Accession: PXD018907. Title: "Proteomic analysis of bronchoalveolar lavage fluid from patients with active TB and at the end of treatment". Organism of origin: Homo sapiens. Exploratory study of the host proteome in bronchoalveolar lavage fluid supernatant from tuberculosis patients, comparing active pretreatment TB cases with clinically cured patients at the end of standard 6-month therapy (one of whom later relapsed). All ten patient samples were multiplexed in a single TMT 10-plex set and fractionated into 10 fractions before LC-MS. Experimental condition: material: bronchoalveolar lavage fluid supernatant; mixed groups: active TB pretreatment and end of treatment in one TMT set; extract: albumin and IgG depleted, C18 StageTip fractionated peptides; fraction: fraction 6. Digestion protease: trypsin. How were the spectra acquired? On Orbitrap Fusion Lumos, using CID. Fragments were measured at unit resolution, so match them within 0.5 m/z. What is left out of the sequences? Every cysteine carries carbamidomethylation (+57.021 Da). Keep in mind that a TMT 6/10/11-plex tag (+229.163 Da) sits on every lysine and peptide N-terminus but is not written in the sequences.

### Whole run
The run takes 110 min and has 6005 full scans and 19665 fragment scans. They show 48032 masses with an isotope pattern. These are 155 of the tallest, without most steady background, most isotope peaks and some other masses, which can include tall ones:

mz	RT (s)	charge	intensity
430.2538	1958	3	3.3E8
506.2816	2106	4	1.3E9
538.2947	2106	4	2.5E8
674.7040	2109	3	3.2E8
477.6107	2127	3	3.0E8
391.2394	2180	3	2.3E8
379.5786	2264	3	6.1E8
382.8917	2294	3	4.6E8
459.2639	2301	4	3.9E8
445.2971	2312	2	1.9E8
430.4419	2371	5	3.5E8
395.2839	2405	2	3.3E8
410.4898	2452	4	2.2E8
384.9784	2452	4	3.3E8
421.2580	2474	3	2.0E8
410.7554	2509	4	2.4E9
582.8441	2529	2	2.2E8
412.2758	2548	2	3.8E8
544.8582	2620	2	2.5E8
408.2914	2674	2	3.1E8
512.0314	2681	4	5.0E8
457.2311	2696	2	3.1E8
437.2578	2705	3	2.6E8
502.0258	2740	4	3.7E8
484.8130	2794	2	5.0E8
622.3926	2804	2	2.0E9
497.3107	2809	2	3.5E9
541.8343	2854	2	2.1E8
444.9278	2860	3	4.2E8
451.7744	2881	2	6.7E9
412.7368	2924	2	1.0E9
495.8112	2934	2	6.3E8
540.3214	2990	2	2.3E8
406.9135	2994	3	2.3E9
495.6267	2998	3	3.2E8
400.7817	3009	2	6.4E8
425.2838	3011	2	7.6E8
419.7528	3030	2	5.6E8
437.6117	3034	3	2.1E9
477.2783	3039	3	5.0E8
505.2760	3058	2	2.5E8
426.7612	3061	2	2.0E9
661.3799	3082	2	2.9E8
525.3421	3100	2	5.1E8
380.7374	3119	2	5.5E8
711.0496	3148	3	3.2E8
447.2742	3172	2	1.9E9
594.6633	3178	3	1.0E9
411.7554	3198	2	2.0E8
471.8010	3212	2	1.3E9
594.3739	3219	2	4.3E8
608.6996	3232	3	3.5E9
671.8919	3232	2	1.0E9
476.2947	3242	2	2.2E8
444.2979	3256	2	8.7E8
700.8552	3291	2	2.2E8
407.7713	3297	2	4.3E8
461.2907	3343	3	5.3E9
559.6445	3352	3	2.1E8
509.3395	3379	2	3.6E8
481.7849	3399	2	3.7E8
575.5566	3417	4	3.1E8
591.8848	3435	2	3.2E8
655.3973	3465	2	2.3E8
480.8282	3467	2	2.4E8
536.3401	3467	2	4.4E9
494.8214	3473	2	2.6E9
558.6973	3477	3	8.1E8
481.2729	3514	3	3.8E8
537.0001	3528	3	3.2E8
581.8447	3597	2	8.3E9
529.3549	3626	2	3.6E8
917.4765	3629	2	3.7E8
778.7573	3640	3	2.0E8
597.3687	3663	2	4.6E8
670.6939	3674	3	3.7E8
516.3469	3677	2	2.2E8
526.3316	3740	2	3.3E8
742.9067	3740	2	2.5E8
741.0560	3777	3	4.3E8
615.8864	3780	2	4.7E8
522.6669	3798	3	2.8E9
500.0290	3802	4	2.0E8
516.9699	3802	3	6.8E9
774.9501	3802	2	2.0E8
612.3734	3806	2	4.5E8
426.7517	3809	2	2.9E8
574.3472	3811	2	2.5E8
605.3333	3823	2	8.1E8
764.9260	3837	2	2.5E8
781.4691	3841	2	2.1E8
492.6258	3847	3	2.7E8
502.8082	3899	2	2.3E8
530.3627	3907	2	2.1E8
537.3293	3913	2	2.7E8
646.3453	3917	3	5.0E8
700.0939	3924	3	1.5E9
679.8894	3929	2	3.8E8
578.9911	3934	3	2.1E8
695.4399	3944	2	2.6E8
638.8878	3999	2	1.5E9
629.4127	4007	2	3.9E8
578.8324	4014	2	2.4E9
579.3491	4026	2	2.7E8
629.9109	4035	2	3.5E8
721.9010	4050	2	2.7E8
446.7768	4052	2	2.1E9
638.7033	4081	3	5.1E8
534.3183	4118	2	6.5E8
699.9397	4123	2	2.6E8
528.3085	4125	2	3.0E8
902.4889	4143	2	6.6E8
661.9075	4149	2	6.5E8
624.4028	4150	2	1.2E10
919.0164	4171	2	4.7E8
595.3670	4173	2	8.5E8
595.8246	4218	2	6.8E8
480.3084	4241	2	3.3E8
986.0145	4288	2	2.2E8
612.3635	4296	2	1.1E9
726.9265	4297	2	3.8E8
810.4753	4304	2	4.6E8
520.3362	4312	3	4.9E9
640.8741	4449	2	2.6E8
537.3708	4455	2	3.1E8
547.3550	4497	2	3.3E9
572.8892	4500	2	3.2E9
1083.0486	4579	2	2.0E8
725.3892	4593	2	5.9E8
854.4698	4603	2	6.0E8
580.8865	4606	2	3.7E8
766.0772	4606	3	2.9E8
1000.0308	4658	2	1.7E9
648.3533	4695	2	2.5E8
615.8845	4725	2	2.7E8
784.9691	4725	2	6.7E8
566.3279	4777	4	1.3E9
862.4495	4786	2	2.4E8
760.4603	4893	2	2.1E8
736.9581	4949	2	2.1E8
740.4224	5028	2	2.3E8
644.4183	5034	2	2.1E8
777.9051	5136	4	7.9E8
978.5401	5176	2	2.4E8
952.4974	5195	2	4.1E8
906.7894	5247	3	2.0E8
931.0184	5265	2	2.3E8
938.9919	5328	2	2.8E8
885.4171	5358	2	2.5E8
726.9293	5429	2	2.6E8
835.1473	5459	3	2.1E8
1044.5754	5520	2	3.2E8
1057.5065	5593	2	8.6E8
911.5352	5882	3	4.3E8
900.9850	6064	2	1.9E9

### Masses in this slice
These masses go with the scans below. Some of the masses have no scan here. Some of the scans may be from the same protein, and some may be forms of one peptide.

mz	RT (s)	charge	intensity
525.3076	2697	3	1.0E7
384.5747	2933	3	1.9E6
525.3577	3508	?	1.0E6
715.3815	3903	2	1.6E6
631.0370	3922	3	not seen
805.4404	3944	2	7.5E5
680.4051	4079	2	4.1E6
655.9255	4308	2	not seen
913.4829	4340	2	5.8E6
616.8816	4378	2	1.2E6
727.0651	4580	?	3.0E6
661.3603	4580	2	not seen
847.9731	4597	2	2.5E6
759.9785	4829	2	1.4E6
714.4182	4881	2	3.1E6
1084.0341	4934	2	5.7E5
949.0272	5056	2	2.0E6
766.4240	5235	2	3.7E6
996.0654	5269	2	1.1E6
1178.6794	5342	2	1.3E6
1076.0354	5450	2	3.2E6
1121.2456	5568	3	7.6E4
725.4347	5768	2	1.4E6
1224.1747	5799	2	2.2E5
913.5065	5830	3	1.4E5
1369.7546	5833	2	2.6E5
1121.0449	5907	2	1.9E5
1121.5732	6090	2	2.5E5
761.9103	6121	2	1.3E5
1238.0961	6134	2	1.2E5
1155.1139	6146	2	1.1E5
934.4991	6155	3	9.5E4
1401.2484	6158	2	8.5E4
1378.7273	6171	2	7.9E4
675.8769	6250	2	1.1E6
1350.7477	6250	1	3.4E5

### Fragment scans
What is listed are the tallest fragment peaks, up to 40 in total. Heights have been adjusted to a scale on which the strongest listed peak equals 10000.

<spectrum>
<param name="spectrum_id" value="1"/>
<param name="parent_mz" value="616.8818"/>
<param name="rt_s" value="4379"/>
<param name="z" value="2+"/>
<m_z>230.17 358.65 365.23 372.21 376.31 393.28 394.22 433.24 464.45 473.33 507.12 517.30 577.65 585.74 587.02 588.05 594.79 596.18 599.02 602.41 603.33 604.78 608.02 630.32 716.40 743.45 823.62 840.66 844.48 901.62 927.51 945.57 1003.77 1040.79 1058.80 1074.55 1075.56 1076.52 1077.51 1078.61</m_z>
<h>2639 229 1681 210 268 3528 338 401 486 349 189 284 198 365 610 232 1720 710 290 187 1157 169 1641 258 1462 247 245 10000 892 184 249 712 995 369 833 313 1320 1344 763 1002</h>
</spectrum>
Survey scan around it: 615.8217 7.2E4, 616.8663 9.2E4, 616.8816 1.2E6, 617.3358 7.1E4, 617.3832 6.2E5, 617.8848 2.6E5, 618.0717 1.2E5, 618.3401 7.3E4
Explained peaks:
365.23 → a1
393.28 → b1
394.22 → b1 M+1
517.30 → y4
603.33 → b3
608.02 → prec-H2O²⁺
630.32 → y5
716.40 → b4
743.45 → y6
823.62 → y7-NH3
840.66 → y7
844.48 → b5
927.51 → b6-H2O
945.57 → b6
1040.79 → b7-H2O
1058.80 → b7
Candidate peptides:
  YPLIQTLR - 99%
Protein: Chitotriosidase-1 (CHIT1, Q13231)

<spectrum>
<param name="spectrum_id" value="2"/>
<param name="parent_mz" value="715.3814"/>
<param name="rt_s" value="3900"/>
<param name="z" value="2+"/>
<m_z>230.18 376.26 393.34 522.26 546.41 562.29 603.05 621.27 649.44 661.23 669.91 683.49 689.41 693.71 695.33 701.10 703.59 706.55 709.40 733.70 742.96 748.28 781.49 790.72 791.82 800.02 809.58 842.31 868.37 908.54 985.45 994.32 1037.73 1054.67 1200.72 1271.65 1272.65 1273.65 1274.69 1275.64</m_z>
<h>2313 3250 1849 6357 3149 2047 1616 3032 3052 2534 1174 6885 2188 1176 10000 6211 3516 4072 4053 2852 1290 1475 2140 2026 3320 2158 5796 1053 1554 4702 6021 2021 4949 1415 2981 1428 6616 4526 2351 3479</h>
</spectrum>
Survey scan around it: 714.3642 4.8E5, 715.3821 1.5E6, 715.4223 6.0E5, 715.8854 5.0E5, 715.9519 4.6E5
Explained peaks:
376.26 → y1
393.34 → b1
522.26 → b2
562.29 → y2
621.27 → b3
649.44 → y3
706.55 → prec-H2O²⁺
781.49 → b4
809.58 → y4
868.37 → b5
908.54 → y5
1037.73 → y6
1054.67 → b6
Candidate peptides:
  YEVCSWK - 99%
Protein: Chitotriosidase-1 (CHIT1, Q13231)

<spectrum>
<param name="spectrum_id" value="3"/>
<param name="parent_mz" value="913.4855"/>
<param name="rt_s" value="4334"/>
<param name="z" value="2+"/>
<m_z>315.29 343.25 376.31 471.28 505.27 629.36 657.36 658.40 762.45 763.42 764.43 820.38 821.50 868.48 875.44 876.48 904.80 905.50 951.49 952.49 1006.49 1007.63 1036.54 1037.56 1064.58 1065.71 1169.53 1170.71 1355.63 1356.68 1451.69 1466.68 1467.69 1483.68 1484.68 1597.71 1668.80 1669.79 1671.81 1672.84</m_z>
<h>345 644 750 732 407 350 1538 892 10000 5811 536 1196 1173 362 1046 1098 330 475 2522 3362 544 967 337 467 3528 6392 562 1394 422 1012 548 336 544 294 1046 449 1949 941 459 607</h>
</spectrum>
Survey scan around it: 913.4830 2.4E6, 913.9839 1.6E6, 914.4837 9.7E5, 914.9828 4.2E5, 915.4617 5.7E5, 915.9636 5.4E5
Explained peaks:
315.29 → a1
343.25 → b1
376.31 → y1
471.28 → b2
505.27 → y2
629.36 → a4
657.36 → b4
762.45 → y4
763.42 → y4 M+1
820.38 → b5
875.44 → y5
951.49 → b6
1006.49 → y6
1036.54 → a7
1064.58 → b7
1169.53 → y7
1355.63 → y9
1466.68 → y10-NH3
1483.68 → y10
Candidate peptides:
  IQGEYMIPCEK - 99%
Protein: Cathepsin D (CTSD, P07339)

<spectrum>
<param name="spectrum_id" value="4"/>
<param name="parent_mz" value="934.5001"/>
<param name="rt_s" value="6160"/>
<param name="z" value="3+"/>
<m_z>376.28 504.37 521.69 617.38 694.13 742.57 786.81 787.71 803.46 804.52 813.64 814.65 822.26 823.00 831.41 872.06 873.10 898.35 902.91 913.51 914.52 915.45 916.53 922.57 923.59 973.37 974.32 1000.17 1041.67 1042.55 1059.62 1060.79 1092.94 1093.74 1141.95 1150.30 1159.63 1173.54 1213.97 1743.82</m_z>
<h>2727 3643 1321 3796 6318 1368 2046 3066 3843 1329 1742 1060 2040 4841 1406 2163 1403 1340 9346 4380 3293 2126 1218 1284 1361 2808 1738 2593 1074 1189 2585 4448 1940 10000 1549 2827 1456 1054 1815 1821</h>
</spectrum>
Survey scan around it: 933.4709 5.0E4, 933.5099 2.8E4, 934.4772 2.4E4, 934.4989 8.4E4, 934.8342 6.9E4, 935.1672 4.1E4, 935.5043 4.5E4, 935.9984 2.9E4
Explained peaks:
376.28 → y1
504.37 → y2
617.38 → y3
694.13 → b12²⁺
742.57 → b13-H2O²⁺
786.81 → b14²⁺
803.46 → y4
804.52 → y4 M+1
813.64 → b15-H2O²⁺
822.26 → b15²⁺
831.41 → b6
913.51 → y5-H2O
914.52 → y5-H2O M+1
973.37 → b8
974.32 → b8 M+1
1000.17 → b18²⁺
1042.55 → b9-H2O or y6-NH3
1059.62 → y6
1092.94 → b19²⁺
1093.74 → y19²⁺
1173.54 → b10
Candidate peptides:
  QEESGAAASLNVDAAVQQWLQK - 99%
Protein: Chitotriosidase-1 (CHIT1, Q13231)

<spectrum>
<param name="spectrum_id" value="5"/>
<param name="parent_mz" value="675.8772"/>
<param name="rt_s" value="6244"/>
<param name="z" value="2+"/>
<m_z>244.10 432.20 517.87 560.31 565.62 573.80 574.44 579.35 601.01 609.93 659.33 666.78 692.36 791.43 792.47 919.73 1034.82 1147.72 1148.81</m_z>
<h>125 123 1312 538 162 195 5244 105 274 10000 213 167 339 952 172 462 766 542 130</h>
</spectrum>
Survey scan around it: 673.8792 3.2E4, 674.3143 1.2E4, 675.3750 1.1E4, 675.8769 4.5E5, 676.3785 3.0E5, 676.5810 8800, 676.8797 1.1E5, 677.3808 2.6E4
Explained peaks:
432.20 → y4
517.87 → b7²⁺
560.31 → y5
579.35 → b3
659.33 → y6
692.36 → b4
791.43 → b5
792.47 → b5 M+1
919.73 → b6
1147.72 → b8
1148.81 → b8 M+1
Candidate peptides:
  FTTLVQDLAN - 90%
Protein: Chitotriosidase-1 (CHIT1, Q13231)

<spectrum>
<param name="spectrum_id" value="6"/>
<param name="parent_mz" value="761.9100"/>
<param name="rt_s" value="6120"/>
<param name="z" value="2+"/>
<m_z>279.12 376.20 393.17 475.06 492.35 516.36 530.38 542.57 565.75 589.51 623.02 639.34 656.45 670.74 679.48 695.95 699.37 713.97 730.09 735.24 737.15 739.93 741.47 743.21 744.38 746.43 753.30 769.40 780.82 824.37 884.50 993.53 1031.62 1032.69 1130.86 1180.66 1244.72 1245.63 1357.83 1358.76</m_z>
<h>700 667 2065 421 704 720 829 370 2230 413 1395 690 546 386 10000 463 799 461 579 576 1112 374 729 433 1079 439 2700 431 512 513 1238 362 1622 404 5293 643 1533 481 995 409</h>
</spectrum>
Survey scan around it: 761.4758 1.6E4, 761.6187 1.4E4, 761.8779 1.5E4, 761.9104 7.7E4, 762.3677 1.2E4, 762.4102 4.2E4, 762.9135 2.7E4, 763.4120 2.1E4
Explained peaks:
279.12 → y2
376.20 → y3-NH3
393.17 → y3
492.35 → y4
542.57 → b3
656.45 → b4
741.47 → a5
769.40 → b5
884.50 → b6
1031.62 → b7
1032.69 → b7 M+1
1130.86 → b8
1180.66 → y10
1244.72 → b9
1245.63 → b9 M+1
1357.83 → b10
1358.76 → b10 M+1
Candidate peptides:
  IAQNLDFVNLM[+15.9949] - 99%
Protein: Chitotriosidase-1 (CHIT1, Q13231)

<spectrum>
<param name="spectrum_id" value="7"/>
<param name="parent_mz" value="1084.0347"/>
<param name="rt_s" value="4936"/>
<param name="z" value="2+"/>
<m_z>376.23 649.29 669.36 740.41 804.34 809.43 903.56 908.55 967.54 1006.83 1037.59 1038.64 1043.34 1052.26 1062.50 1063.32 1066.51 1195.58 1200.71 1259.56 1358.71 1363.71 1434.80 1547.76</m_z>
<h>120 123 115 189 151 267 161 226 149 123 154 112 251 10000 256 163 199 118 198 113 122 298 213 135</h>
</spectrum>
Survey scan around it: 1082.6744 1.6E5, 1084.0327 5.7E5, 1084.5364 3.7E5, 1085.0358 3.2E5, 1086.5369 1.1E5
Relative to scan 2, the neutral mass is about 737.31 Da heavier. Recurring here: scan 2's y4, y5 and y6. Moved by the same mass: scan 2's b3 to 1358.71 (b10 here).
Explained peaks:
809.43 → y4
908.55 → y5
967.54 → b7
1037.59 → y6
1038.64 → y6 M+1
1358.71 → b10
1363.71 → y8
1434.80 → y9
Candidate peptides:
  EGGM[+15.9949]LAYYEVCSWK - 90%
Protein: Chitotriosidase-1 (CHIT1, Q13231)

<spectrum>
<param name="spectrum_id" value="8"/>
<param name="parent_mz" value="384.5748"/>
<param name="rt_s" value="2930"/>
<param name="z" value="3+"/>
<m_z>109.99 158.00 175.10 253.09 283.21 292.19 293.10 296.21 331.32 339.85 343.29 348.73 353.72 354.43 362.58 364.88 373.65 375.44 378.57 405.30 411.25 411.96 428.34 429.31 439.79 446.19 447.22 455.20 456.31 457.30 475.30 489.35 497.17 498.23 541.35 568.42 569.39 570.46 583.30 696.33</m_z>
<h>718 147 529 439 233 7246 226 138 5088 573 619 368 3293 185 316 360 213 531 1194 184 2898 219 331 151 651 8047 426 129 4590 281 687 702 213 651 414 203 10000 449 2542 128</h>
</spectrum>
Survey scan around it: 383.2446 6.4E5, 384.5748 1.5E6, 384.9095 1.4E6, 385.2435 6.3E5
Explained peaks:
109.99 → imm(H)
175.10 → y1
292.19 → y5²⁺
331.32 → y3
343.29 → b1
348.73 → y6²⁺
353.72 → b4²⁺
378.57 → prec-H2O³⁺
411.25 → b5²⁺
428.34 → a2
439.79 → b6²⁺
446.19 → y4
447.22 → y4 M+1
456.31 → b2
457.30 → b2 M+1
489.35 → b7²⁺
541.35 → a3
569.39 → b3
570.46 → b3 M+1
583.30 → y5
696.33 → y6
Candidate peptides:
  LLIHDGVR - 99%
Protein: Phospholysine phosphohistidine inorganic pyrophosphate phosphatase (LHPP, Q9H008)

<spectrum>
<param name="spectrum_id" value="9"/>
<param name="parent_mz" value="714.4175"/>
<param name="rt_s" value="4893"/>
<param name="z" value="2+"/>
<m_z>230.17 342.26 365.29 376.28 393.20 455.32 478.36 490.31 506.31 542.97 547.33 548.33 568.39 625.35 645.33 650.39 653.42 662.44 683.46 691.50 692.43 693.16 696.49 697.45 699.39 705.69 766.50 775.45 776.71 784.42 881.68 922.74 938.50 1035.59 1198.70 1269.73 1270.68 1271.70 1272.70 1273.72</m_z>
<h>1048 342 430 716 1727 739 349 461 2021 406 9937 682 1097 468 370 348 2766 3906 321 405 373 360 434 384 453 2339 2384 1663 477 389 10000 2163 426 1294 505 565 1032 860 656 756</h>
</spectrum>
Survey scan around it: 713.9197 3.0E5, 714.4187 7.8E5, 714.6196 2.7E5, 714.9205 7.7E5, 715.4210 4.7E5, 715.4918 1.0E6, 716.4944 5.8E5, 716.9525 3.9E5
Explained peaks:
365.29 → a1
376.28 → y1
393.20 → b1
478.36 → a2
490.31 → y2
506.31 → b2
547.33 → y3
548.33 → y3 M+1
625.35 → a3
645.33 → y4-NH3
653.42 → b3
662.44 → y4
705.69 → prec-H2O²⁺
766.50 → b4
775.45 → y5
881.68 → b5
938.50 → b6
1035.59 → y7
Candidate peptides:
  YLFLN[+0.9840]GNK - 99%
Protein: Leucine-rich alpha-2-glycoprotein (LRG1, P02750)

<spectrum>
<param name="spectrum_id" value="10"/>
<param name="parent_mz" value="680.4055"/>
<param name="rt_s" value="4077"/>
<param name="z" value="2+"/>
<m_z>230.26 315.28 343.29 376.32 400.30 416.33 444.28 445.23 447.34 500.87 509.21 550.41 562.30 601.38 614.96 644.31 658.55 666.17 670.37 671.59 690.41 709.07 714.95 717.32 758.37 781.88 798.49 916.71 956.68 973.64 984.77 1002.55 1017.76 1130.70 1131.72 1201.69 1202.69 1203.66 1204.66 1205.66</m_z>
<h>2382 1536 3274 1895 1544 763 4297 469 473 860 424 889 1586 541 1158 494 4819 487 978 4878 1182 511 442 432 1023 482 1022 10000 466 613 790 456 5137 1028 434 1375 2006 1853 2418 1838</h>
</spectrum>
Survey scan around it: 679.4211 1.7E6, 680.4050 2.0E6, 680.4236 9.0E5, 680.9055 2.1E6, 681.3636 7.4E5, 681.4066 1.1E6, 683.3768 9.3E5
Explained peaks:
315.28 → a1
343.29 → b1
376.32 → y1
416.33 → a2
444.28 → b2
445.23 → b2 M+1
509.21 → y6²⁺
562.30 → y2
670.37 → b4
671.59 → prec-H2O²⁺
690.41 → y3
798.49 → b5
916.71 → y5
956.68 → a6
984.77 → b6
1017.76 → y6
Candidate peptides:
  LTPEQWK - 95%
Protein: Immunoglobulin lambda-1 light chain (P0DOX8) (or a close relative)

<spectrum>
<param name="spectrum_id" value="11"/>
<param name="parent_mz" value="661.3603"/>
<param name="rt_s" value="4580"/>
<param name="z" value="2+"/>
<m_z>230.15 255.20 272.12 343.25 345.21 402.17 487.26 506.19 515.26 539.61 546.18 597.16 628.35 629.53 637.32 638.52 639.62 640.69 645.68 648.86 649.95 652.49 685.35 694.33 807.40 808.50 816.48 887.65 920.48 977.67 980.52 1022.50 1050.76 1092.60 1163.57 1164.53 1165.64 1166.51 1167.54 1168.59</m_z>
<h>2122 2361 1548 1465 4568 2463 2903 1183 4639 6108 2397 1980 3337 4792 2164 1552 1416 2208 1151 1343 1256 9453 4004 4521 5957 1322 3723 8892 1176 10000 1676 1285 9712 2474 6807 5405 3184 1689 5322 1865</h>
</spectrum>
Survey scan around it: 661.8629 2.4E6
Explained peaks:
255.20 → y2-NH3
272.12 → y2
345.21 → b1
402.17 → b2
487.26 → a3
506.19 → y4
515.26 → b3
628.35 → b4
637.32 → y5
652.49 → prec-H2O²⁺
685.35 → b5
694.33 → y6
807.40 → y7
808.50 → y7 M+1
816.48 → b6
920.48 → y8
977.67 → y9
Candidate peptides:
  DGILGMAYPR - 99%
Protein: Cathepsin D (CTSD, P07339)

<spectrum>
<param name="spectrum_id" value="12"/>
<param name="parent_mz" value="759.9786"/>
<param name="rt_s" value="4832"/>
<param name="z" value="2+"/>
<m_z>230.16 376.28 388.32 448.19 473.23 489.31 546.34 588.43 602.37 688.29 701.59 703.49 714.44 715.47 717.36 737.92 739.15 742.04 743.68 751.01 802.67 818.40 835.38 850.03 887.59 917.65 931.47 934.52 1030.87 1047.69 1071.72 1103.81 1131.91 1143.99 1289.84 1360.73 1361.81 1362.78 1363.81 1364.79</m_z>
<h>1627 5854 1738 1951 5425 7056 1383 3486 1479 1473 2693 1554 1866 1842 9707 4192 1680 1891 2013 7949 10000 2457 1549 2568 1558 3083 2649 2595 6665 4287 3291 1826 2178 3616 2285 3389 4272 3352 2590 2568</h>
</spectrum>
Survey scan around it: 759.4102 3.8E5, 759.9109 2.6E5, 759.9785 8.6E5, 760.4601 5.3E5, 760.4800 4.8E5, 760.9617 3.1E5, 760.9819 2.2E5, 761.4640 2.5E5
Explained peaks:
376.28 → y1
388.32 → b2
489.31 → y2 or b3
588.43 → y3
602.37 → b4
701.59 → y4
717.36 → b5
751.01 → prec-H2O²⁺
802.67 → y5
818.40 → b6
917.65 → y6
931.47 → b7
1030.87 → y7
1131.91 → y8
Candidate peptides:
  SATLDTLVLK - 99%
Protein: Leucine-rich alpha-2-glycoprotein (LRG1, P02750)

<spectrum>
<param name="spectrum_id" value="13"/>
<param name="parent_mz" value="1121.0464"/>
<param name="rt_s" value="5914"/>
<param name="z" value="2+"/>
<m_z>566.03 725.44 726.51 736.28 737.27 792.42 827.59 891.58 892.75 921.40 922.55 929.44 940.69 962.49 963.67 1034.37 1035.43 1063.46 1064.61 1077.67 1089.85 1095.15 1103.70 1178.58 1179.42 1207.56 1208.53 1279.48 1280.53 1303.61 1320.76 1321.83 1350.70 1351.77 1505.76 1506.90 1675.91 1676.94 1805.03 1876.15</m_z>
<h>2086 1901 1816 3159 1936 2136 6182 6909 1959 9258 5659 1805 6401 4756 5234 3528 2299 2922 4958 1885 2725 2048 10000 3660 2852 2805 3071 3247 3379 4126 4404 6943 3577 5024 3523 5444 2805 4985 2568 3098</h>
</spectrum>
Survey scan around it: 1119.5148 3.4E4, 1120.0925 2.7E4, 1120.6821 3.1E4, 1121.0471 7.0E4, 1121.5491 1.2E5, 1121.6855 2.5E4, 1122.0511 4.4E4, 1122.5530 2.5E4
Explained peaks:
566.03 → y6
736.28 → y8
737.27 → y8 M+1
792.42 → b5
891.58 → b6
892.75 → b6 M+1
921.40 → y10
922.55 → y10 M+1
962.49 → b7
1034.37 → y11
1035.43 → y11 M+1
1063.46 → b8
1178.58 → y13
1179.42 → y13 M+1
1207.56 → b10
1279.48 → y14
1320.76 → b11
1350.70 → y15
1505.76 → b13
1675.91 → b15
Candidate peptides:
  QAFTDVATGSLGQGLGAACGM - 90%
Protein: Transketolase (TKT, P29401)

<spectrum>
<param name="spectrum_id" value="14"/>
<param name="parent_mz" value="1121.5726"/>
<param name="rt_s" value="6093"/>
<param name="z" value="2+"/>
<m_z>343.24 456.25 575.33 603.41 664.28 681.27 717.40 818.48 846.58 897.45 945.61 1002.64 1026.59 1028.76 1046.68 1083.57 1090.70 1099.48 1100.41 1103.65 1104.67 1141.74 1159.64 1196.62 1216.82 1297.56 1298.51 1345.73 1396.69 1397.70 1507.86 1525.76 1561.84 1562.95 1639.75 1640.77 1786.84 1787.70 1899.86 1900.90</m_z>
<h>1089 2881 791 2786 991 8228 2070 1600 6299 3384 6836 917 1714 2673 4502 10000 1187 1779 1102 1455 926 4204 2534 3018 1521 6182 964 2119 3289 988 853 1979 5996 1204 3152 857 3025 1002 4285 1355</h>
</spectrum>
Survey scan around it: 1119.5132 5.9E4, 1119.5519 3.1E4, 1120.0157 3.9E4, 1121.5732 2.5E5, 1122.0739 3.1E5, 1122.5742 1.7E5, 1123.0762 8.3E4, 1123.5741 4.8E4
Explained peaks:
343.24 → b1
456.25 → b2
575.33 → a3
603.41 → b3
664.28 → y5-NH3
681.27 → y5
717.40 → b4
818.48 → a5
846.58 → b5
897.45 → y7
945.61 → b6
1026.59 → y8
1028.76 → b7-H2O
1046.68 → b7
1083.57 → y9
1141.74 → b8-H2O
1159.64 → b8
1196.62 → y10
1216.82 → b9
1297.56 → y11
1298.51 → y11 M+1
1345.73 → b10
1396.69 → y12
1397.70 → y12 M+1
1507.86 → y13-H2O
1525.76 → y13
1561.84 → b12
1562.95 → b12 M+1
1639.75 → y14
1640.77 → y14 M+1
1786.84 → y15
1787.70 → y15 M+1
1899.86 → y16
1900.90 → y16 M+1
Candidate peptides:
  ILFNEVTIGETDNMFNR - 99%
Protein: Beta-mannosidase (MANBA, O00462)

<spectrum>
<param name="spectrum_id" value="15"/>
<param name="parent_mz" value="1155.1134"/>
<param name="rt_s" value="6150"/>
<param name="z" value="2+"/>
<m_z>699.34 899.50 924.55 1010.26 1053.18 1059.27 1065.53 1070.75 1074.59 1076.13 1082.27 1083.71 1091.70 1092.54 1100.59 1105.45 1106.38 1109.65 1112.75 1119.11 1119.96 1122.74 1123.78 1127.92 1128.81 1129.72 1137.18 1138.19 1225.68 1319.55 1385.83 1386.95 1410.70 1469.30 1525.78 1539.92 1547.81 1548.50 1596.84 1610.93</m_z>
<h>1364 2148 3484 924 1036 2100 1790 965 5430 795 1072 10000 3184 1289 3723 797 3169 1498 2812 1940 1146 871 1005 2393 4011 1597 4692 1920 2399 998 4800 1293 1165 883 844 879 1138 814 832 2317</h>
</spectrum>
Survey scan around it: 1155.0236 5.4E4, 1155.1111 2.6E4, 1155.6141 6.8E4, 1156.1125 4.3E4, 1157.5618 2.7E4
Explained peaks:
699.34 → y6
899.50 → b7
924.55 → y9
1112.75 → b9
1225.68 → b10
1385.83 → b11
1386.95 → b11 M+1
1410.70 → y13
1525.78 → y14
1539.92 → b13
1596.84 → y15
1610.93 → b14
Candidate peptides:
  GTVLLADNVICPGAPDFLAH - 90%
Protein: Catechol O-methyltransferase (COMT, P21964)

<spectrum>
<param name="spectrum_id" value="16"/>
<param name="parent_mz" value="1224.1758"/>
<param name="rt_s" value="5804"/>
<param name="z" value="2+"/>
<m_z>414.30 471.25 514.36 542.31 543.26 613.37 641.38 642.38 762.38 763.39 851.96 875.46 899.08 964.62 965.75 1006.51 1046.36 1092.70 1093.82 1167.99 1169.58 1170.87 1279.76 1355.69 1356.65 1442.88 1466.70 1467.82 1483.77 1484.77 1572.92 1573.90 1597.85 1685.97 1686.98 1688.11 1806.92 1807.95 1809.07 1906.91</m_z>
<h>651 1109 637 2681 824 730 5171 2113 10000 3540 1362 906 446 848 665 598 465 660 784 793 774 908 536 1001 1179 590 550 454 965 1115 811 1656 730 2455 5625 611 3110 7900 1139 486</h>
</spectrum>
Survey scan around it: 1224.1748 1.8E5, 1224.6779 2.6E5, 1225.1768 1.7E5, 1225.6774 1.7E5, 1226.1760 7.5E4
Against scan 3, the neutral mass is about 621.38 Da heavier. Shared peaks include scan 3's y4, y5, y6, y7, y9 and y10. Moved by the same mass: scan 3's b1 to 964.62 (b8 here), b2 to 1092.70 (b9 here), b6 to 1572.92 (b13 here), b7 to 1685.97 (b14 here).
Explained peaks:
414.30 → b2
471.25 → b3
514.36 → a4
542.31 → b4
543.26 → b4 M+1
613.37 → a5
641.38 → b5
642.38 → b5 M+1
762.38 → y4
763.39 → y4 M+1
875.46 → y5
964.62 → b8
965.75 → b8 M+1
1006.51 → y6
1092.70 → b9
1169.58 → y7
1355.69 → y9
1466.70 → y10-NH3
1467.82 → y10-NH3 M+1
1483.77 → y10
1484.77 → y10 M+1
1572.92 → b13
1685.97 → b14
1806.92 → y13
Candidate peptides:
  AIGAVPLIQGEYMIPCEK - 99%
Protein: Cathepsin D (CTSD, P07339)

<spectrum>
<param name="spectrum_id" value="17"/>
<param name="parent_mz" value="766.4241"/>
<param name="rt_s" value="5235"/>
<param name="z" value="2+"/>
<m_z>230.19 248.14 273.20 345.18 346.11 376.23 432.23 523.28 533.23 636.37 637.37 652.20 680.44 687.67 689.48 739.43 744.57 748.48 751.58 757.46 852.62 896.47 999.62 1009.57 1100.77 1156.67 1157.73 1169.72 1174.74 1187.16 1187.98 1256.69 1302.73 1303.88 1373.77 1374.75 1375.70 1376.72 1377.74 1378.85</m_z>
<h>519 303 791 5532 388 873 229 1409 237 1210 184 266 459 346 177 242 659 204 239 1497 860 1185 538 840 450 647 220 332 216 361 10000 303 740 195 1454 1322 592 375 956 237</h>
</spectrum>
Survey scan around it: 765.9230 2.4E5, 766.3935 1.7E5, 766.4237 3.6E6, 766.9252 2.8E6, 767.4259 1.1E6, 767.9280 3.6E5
Explained peaks:
345.18 → b1
376.23 → y1
432.23 → b2
523.28 → y2
533.23 → b3
636.37 → y3
637.37 → y3 M+1
680.44 → b4
739.43 → a5
748.48 → y4-NH3
757.46 → prec-H2O²⁺
852.62 → y5
896.47 → b6
999.62 → y6
1009.57 → b7
1100.77 → y7
1156.67 → b8
1157.73 → b8 M+1
1169.72 → y8-H2O
1187.98 → y8
Candidate peptides:
  N[+0.9840]STFSEIFK - 99%
Protein: Transketolase (TKT, P29401)

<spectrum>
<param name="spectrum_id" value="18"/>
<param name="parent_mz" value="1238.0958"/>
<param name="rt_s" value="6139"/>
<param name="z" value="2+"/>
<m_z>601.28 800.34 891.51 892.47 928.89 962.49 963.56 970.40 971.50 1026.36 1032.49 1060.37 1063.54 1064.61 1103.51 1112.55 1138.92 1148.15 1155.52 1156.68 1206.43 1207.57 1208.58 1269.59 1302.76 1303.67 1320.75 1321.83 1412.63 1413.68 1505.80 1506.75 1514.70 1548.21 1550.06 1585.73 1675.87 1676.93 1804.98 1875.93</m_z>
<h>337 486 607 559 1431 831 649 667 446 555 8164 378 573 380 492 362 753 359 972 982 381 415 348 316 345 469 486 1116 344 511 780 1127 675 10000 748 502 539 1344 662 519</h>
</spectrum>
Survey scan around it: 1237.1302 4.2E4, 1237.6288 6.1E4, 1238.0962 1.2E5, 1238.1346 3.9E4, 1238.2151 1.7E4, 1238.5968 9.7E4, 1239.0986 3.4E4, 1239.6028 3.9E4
Compared with scan 13, the neutral mass is about 234.10 Da heavier. Shared peaks include that scan's b6, b7, b8, b10, b11, b13 and b15. Shifted by that mass: that scan's y6 to 800.34 (y8 here), y8 to 970.40 (y10 here), y10 to 1155.52 (y12 here), y13 to 1412.63 (y15 here).
Explained peaks:
601.28 → y5
800.34 → y8
891.51 → b6
962.49 → b7
963.56 → b7 M+1
970.40 → y10
971.50 → y10 M+1
1063.54 → b8
1064.61 → b8 M+1
1103.51 → b9-NH3
1155.52 → y12
1207.57 → b10
1208.58 → b10 M+1
1302.76 → b11-H2O
1303.67 → b11-NH3
1320.75 → b11
1412.63 → y15
1505.80 → b13
1675.87 → b15
Candidate peptides:
  QAFTDVATGSLGQGLGAACGMAY - 90%
Protein: Transketolase (TKT, P29401)

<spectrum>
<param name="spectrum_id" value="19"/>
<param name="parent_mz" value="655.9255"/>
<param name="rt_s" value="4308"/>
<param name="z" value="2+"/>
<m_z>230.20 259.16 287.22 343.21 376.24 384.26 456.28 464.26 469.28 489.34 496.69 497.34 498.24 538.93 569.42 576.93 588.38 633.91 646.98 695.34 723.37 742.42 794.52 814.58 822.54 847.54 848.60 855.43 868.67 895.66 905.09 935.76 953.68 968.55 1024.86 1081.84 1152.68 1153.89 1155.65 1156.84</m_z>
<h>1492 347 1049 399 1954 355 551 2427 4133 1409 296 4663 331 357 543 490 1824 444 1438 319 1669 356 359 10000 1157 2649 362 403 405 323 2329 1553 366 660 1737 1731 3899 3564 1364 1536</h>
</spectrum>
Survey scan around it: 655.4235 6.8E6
Explained peaks:
259.16 → a1
287.22 → b1
376.24 → y1
384.26 → b2
464.26 → y6²⁺
469.28 → a3
489.34 → y2
497.34 → b3
498.24 → b3 M+1
588.38 → y3
646.98 → prec-H2O²⁺
723.37 → b5
794.52 → a6
814.58 → y5
822.54 → b6
935.76 → b7
1024.86 → y7
Candidate peptides:
  GPIPEVLK - 99%
Protein: Cathepsin D (CTSD, P07339)

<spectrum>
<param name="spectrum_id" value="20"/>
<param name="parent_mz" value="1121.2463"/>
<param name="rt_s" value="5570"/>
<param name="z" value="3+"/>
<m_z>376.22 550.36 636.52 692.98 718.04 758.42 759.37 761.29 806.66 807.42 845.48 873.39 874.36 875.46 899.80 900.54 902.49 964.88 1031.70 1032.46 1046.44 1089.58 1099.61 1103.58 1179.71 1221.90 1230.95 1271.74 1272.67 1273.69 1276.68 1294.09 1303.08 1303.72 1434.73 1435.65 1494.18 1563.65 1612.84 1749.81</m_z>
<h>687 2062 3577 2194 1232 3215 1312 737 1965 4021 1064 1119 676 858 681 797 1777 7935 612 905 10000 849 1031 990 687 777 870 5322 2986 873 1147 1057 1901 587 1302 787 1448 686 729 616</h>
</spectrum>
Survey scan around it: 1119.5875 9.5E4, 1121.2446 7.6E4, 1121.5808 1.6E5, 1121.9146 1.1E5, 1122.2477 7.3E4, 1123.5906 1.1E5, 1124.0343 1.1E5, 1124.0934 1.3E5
Explained peaks:
376.22 → y1
550.36 → b5²⁺
636.52 → y11²⁺
692.98 → b8²⁺
718.04 → y12²⁺
758.42 → y5
759.37 → y5 M+1
807.42 → b10²⁺
845.48 → y6
875.46 → y14²⁺
899.80 → b11²⁺
902.49 → y7
964.88 → b12²⁺
1046.44 → b13²⁺
1099.61 → b5
1103.58 → y18²⁺
1230.95 → b17²⁺
1271.74 → y11
1272.67 → y11 M+1
1294.09 → b19-NH3²⁺ or b19-H2O²⁺
1303.08 → b19²⁺
1434.73 → y12
1435.65 → y12 M+1
1494.18 → b23²⁺
1563.65 → y13
1612.84 → b10
1749.81 → y14
Candidate peptides:
  KYSFDGLDLDWEYPGSQGSPAVDK - 90%
Protein: Chitotriosidase-1 (CHIT1, Q13231)

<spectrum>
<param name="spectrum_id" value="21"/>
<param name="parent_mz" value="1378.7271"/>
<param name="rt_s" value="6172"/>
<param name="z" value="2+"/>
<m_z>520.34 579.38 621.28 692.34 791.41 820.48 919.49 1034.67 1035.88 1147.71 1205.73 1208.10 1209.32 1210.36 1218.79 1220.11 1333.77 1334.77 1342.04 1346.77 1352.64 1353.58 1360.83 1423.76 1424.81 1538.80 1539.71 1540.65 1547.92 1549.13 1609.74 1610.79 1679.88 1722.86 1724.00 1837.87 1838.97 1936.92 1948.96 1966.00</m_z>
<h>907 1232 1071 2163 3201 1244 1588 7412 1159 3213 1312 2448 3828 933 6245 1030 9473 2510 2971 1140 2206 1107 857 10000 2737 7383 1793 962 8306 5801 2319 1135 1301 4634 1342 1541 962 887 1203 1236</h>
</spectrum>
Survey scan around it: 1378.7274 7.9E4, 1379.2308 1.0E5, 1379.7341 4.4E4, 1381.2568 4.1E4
Compared with scan 5, the neutral mass is about 1405.70 Da heavier. Shared peaks include that scan's b3, b4, b5, b6 and b8. Shifted by that mass: scan 5's y4 to 1837.87 (y15 here), y5 to 1966.00 (y16 here).
Explained peaks:
520.34 → y3
579.38 → b3
621.28 → y4
692.34 → b4
791.41 → b5
820.48 → y6
919.49 → b6
1034.67 → b7
1147.71 → b8
1205.73 → y9
1218.79 → b9
1333.77 → b10
1334.77 → b10 M+1
1352.64 → y10
1353.58 → y10 M+1
1423.76 → y11
1424.81 → y11 M+1
1538.80 → y12
1539.71 → y12 M+1
1609.74 → y13
1610.79 → y13 M+1
1679.88 → b13
1722.86 → y14
1724.00 → y14 M+1
1837.87 → y15
1838.97 → y15 M+1
1936.92 → b15
1948.96 → y16-NH3
1966.00 → y16
Candidate peptides:
  FTTLVQDLAN[+0.9840]AFQQEAQTSGK - 99%
Protein: Chitotriosidase-1 (CHIT1, Q13231)

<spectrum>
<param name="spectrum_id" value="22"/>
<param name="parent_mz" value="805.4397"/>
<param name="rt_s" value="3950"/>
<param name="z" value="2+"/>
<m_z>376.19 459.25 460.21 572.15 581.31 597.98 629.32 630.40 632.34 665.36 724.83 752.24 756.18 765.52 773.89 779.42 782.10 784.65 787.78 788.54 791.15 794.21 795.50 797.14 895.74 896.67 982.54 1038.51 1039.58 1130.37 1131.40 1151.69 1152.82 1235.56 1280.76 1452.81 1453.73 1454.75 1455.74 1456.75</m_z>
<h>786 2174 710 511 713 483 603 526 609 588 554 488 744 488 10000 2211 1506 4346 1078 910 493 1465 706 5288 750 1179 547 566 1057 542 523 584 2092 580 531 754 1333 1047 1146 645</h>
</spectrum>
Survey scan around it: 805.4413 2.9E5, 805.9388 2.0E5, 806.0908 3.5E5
Explained peaks:
376.19 → y1
459.25 → b2
460.21 → b2 M+1
629.32 → b4
632.34 → y3
795.50 → y4
1038.51 → y6
1151.69 → y7
Candidate peptides:
  NDLGWYQQK - 99%
Protein: Immunoglobulin kappa variable 1-6 (IGKV1-6, A0A0C4DH72) (or a close relative)

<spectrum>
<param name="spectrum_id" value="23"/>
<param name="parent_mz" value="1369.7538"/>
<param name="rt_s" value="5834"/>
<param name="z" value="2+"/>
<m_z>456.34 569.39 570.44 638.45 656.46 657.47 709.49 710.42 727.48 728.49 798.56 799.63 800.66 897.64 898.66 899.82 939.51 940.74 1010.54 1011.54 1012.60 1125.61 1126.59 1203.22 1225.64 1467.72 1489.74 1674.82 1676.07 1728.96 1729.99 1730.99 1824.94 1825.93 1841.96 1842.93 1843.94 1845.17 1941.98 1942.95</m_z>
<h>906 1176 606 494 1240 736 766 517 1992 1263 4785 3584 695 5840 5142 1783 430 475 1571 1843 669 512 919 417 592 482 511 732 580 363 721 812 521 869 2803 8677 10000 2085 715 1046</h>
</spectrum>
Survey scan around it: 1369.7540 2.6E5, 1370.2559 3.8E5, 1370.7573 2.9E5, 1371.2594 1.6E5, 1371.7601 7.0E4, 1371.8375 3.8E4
Explained peaks:
456.34 → b2
569.39 → b3
638.45 → b4-H2O
656.46 → b4
709.49 → b5-H2O
727.48 → b5
798.56 → b6
897.64 → b7
939.51 → y6
1010.54 → y7
1125.61 → y8
1728.96 → b15
1824.94 → y15-NH3
1841.96 → y15
Candidate peptides:
  LLLSAAVPAGQTYVDAGYEVDK - 90%
Protein: Chitotriosidase-1 (CHIT1, Q13231)

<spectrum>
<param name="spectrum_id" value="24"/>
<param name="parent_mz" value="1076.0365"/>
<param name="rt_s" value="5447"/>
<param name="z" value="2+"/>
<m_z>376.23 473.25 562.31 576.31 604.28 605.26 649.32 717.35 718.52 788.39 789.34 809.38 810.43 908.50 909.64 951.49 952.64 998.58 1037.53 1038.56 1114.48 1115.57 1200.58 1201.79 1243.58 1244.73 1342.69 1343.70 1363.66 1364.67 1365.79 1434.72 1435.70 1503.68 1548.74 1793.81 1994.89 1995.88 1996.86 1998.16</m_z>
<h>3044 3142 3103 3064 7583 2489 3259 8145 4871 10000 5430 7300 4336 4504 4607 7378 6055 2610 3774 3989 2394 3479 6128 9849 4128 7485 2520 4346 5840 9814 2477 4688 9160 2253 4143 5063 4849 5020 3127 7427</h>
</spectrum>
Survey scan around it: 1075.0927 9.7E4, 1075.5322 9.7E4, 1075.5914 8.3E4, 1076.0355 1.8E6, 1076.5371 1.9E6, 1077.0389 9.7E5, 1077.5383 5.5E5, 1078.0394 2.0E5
Compared with scan 7, this peptide measures about 16.00 Da lighter. The peaks in common include that scan's y4, y5, y6, y8 and y9. Shifted by that mass: that scan's b7 to 951.49, b10 to 1342.69.
Explained peaks:
376.23 → y1
473.25 → b3
562.31 → y2
576.31 → a4
604.28 → b4
605.26 → b4 M+1
649.32 → y3
717.35 → b5
718.52 → b5 M+1
788.39 → b6
789.34 → b6 M+1
809.38 → y4
810.43 → y4 M+1
908.50 → y5
951.49 → b7
1037.53 → y6
1114.48 → b8
1200.58 → y7
1243.58 → b9
1342.69 → b10
1363.66 → y8
1434.72 → y9
Candidate peptides:
  EGGMLAYYEVCSWK - 99%
Protein: Chitotriosidase-1 (CHIT1, Q13231)

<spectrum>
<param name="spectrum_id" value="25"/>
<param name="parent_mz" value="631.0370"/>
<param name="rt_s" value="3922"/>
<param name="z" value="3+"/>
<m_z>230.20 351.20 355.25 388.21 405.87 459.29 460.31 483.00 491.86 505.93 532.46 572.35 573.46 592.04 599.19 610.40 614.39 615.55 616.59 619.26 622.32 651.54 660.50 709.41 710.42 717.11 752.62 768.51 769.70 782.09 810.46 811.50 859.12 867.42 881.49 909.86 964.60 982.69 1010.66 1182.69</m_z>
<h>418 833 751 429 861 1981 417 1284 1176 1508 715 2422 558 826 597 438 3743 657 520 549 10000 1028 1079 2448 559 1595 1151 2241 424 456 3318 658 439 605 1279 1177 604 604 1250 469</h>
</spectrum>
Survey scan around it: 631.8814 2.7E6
Explained peaks:
230.20 → y4²⁺
355.25 → y6²⁺
388.21 → y3
405.87 → y7²⁺
459.29 → y4
460.31 → y4 M+1
491.86 → b8²⁺
505.93 → y9²⁺
532.46 → b9-H2O²⁺
572.35 → y5
573.46 → y5 M+1
592.04 → b10²⁺
614.39 → b4
615.55 → b4 M+1
651.54 → b11-H2O²⁺
660.50 → b11²⁺
709.41 → y6
710.42 → y6 M+1
717.11 → b12²⁺
752.62 → b13²⁺
768.51 → b6
769.70 → b6 M+1
782.09 → y15²⁺
810.46 → y7
811.50 → y7 M+1
859.12 → b15²⁺
881.49 → b7
964.60 → b8-H2O
982.69 → b8
1010.66 → y9
1182.69 → b10
Candidate peptides:
  VVGEPGITVTHLAVNR - 99%
Protein: Transketolase (TKT, P29401)

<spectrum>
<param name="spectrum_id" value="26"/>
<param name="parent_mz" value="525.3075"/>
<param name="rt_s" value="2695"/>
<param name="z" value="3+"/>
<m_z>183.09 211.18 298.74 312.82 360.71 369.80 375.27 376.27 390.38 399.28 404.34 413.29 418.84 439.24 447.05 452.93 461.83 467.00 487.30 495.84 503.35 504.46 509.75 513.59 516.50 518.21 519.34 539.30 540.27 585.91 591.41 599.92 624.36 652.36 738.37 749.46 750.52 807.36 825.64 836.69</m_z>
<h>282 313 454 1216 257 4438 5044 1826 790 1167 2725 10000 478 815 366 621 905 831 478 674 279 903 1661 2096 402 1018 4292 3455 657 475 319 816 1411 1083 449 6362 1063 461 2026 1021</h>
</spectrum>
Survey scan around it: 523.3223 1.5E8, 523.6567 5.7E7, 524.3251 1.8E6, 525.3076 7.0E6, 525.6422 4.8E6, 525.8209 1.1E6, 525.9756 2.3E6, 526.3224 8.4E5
Explained peaks:
312.82 → b4²⁺
360.71 → b5-H2O²⁺
369.80 → b5²⁺
375.27 → y4²⁺
376.27 → y1
404.34 → b6-H2O²⁺
413.29 → b6²⁺
418.84 → y5²⁺
452.93 → b7-H2O²⁺
461.83 → b7²⁺
467.00 → y6-H2O²⁺
487.30 → b3
509.75 → b8-NH3²⁺ or b8-H2O²⁺
518.21 → b8²⁺
519.34 → prec-H2O³⁺
539.30 → y2
540.27 → y2 M+1
599.92 → b9²⁺
624.36 → b4
652.36 → y3
738.37 → b5
749.46 → y4
750.52 → y4 M+1
807.36 → b6-H2O
Candidate peptides:
  VTGHNSPLYK - 99%
Protein: Chitotriosidase-1 (CHIT1, Q13231)

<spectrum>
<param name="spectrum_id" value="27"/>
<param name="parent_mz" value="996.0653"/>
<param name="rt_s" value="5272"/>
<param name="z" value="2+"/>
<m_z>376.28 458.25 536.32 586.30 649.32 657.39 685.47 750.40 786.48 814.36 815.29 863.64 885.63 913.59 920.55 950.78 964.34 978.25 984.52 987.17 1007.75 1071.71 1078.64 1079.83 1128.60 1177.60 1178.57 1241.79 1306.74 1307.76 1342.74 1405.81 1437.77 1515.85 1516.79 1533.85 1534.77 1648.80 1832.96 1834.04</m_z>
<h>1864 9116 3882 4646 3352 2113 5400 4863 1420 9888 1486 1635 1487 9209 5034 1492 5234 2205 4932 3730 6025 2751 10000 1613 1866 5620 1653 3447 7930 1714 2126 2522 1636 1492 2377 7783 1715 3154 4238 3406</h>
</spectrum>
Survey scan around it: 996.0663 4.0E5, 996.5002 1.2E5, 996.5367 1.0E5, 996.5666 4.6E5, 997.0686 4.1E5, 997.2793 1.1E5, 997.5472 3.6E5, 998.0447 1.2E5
Explained peaks:
376.28 → y1
458.25 → b2
536.32 → y2
586.30 → b3
649.32 → y3
657.39 → a4
685.47 → b4
750.40 → y4
786.48 → a5
814.36 → b5
815.29 → b5 M+1
863.64 → y5
885.63 → a6
913.59 → b6
920.55 → y6
984.52 → b7
987.17 → prec-H2O²⁺
1007.75 → y7
1071.71 → b8
1078.64 → y8
1079.83 → y8 M+1
1128.60 → b9
1177.60 → y9
1178.57 → y9 M+1
1241.79 → b10
1306.74 → y10
1307.76 → y10 M+1
1342.74 → b11
1405.81 → y11
1437.77 → b12-H2O
1515.85 → y12-H2O
1516.79 → y12-NH3
1533.85 → y12
1534.77 → y12 M+1
1648.80 → y13
Candidate peptides:
  LDQVEVASGLTLCK - 99%
Protein: Cathepsin D (CTSD, P07339)

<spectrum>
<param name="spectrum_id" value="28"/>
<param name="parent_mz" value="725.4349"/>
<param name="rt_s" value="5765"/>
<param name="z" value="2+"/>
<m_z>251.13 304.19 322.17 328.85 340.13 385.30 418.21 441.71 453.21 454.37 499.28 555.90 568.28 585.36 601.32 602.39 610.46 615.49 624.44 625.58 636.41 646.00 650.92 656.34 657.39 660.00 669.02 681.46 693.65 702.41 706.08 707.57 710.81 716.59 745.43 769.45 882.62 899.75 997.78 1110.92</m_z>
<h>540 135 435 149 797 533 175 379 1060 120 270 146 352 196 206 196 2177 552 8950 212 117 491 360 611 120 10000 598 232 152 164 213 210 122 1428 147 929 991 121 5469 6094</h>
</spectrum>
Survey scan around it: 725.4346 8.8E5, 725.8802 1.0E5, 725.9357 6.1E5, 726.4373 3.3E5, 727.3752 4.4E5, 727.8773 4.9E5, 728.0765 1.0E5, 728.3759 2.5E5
Explained peaks:
322.17 → y3-H2O
340.13 → y3
453.21 → y4
454.37 → y4 M+1
585.36 → b3
624.44 → b9²⁺
656.34 → b4
657.39 → b4 M+1
660.00 → b10²⁺
681.46 → y6
716.59 → prec-H2O²⁺
769.45 → b5
882.62 → b6
Candidate peptides:
  LNQALLDLHAL - 99%
Protein: Ferritin light chain (FTL, P02792)

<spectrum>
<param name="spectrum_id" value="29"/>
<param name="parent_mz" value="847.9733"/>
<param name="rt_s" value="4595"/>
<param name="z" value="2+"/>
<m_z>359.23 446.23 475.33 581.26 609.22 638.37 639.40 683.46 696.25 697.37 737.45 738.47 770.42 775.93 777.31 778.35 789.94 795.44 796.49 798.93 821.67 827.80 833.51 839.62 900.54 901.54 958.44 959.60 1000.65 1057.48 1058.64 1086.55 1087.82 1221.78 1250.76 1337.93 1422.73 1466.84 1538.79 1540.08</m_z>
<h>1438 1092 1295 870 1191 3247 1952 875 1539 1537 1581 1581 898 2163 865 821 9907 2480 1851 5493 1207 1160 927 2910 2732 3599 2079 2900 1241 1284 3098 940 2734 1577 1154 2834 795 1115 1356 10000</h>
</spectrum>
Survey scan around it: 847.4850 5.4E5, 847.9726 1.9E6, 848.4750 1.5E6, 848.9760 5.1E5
Explained peaks:
359.23 → b1
446.23 → b2
475.33 → y2
581.26 → a3
609.22 → b3
638.37 → y3
696.25 → b4
737.45 → y4
777.31 → b5-H2O
795.44 → b5
900.54 → y5
958.44 → b6
1057.48 → b7
1086.55 → y7
Candidate peptides:
  ESYSVYVYKV - 99%
Protein: Histone H2B type 1-D (H2BC5, P58876) (or a close relative)

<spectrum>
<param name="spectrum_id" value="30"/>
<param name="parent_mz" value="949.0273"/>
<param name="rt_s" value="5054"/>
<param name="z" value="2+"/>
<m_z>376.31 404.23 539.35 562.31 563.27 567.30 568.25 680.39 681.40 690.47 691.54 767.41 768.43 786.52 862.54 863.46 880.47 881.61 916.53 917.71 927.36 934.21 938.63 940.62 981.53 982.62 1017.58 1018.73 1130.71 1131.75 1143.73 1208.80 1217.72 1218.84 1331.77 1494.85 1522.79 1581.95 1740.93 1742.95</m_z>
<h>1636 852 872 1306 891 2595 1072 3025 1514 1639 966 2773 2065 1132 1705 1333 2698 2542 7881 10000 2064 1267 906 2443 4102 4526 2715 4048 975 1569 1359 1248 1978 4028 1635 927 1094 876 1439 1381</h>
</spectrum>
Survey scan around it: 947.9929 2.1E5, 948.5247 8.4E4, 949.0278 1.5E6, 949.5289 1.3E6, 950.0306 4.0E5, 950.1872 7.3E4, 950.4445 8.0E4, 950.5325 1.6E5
Relative to scan 10, this peptide measures about 537.24 Da heavier. The peaks in common include scan 10's y1, y2, y3, y5 and y6. Moved by the same mass: that scan's b1 to 880.47 (b6 here), b2 to 981.53 (b7 here).
Explained peaks:
376.31 → y1
404.23 → b2
539.35 → a3
562.31 → y2
567.30 → b3
568.25 → b3 M+1
680.39 → b4
681.40 → b4 M+1
690.47 → y3
691.54 → y3 M+1
767.41 → b5
862.54 → b6-H2O
880.47 → b6
916.53 → y5
981.53 → b7
1017.58 → y6
1130.71 → y7
1217.72 → y8
Candidate peptides:
  SSYLSLTPEQWK - 99%
Protein: Immunoglobulin lambda-1 light chain (P0DOX8) (or a close relative)

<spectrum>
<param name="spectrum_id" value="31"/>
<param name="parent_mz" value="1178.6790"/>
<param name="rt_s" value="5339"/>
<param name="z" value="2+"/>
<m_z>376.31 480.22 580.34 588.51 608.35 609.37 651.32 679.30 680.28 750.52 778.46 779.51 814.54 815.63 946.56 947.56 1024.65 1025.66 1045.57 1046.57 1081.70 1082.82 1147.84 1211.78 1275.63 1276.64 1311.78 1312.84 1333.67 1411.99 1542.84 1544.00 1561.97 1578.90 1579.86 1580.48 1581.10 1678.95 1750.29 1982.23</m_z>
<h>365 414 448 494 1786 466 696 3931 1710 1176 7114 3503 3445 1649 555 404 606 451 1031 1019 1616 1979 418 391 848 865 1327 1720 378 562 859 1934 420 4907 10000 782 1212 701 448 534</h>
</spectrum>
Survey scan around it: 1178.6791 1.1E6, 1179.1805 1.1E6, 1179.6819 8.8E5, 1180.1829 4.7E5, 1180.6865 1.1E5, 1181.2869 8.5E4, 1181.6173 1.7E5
Against scan 19, the neutral mass is about 1045.51 Da heavier. Recurring here: scan 19's y1, y3, y5 and y7. Moved by the same mass: scan 19's b3 to 1542.84 (b13 here).
Explained peaks:
376.31 → y1
480.22 → b2
580.34 → a3
588.51 → y3
608.35 → b3
609.37 → b3 M+1
651.32 → a4
679.30 → b4
680.28 → b4 M+1
750.52 → a5
778.46 → b5
779.51 → b5 M+1
814.54 → y5
815.63 → y5 M+1
946.56 → b7
947.56 → b7 M+1
1024.65 → y7
1025.66 → y7 M+1
1045.57 → b8
1081.70 → y8
1275.63 → b10
1311.78 → y10
1542.84 → b13
1561.97 → y13-NH3
1578.90 → y13
Candidate peptides:
  YSQAVPAVTEGPIPEVLK - 99%
Protein: Cathepsin D (CTSD, P07339)

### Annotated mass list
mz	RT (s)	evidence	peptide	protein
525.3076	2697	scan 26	VTGHNSPLYK	CHIT1
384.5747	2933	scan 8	LLIHDGVR	LHPP
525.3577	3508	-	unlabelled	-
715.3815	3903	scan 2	YEVCSWK	CHIT1
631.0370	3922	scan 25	VVGEPGITVTHLAVNR	TKT
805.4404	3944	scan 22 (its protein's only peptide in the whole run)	NDLGWYQQK	IGKV1-6 (or a close relative) (rests on one peptide)
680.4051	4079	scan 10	LTPEQWK	Immunoglobulin lambda-1 light chain (P0DOX8) (or a close relative)
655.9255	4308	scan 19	GPIPEVLK	CTSD
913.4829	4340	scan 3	IQGEYMIPCEK	CTSD
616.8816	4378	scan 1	YPLIQTLR	CHIT1
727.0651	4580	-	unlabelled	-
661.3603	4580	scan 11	DGILGMAYPR	CTSD
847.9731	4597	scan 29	ESYSVYVYKV	H2BC5 (or a close relative)
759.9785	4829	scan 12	SATLDTLVLK	LRG1
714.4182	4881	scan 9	YLFLN[+0.9840]GNK	LRG1
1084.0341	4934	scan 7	EGGM[+15.9949]LAYYEVCSWK	CHIT1
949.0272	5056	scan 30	SSYLSLTPEQWK	Immunoglobulin lambda-1 light chain (P0DOX8) (or a close relative)
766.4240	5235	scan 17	N[+0.9840]STFSEIFK	TKT
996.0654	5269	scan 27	LDQVEVASGLTLCK	CTSD
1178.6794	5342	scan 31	YSQAVPAVTEGPIPEVLK	CTSD
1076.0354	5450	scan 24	EGGMLAYYEVCSWK	CHIT1
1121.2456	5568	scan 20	KYSFDGLDLDWEYPGSQGSPAVDK	CHIT1
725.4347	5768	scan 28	LNQALLDLHAL	FTL
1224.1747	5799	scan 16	AIGAVPLIQGEYMIPCEK	CTSD
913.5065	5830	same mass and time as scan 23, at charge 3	LLLSAAVPAGQTYVDAGYEVDK	CHIT1
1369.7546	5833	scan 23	LLLSAAVPAGQTYVDAGYEVDK	CHIT1
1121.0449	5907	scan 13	QAFTDVATGSLGQGLGAACGM	TKT
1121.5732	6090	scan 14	ILFNEVTIGETDNMFNR	MANBA
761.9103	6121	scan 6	IAQNLDFVNLM[+15.9949]	CHIT1
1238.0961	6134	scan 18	QAFTDVATGSLGQGLGAACGMAY	TKT
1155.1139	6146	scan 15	GTVLLADNVICPGAPDFLAH	COMT
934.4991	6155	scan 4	QEESGAAASLNVDAAVQQWLQK	CHIT1
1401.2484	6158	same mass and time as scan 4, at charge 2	QEESGAAASLNVDAAVQQWLQK	CHIT1
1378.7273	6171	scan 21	FTTLVQDLAN[+0.9840]AFQQEAQTSGK	CHIT1
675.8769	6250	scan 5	FTTLVQDLAN	CHIT1
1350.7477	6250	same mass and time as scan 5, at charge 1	FTTLVQDLAN	CHIT1

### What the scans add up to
- Scans 1, 2, 4, 5, 6, 7, 20, 21, 23, 24 and 26: 10 peptides of Chitotriosidase-1 (CHIT1, Q13231). These scans cover residues 129-152, 155-175, 178-210, 221-230, 232-253, 297-310 and 375-382 of its 466 residues.
- Scans 3, 11, 16, 19, 27 and 31: 6 peptides of Cathepsin D (CTSD, P07339). These scans cover residues 55-72, 196-205, 274-287 and 314-331 of its 412 residues.
- Scans 9 and 12: 2 peptides of Leucine-rich alpha-2-glycoprotein (LRG1, P02750). These scans cover residues 139-148 and 240-247 of its 347 residues.
- Scans 10 and 30: 2 peptides of Immunoglobulin lambda-1 light chain (P0DOX8). These scans cover residues 179-190 of its 216 residues. Each could also come from a close relative.
- Scans 13, 17, 18 and 25: 4 peptides of Transketolase (TKT, P29401). These scans cover residues 115-137, 344-352 and 576-591 of its 623 residues.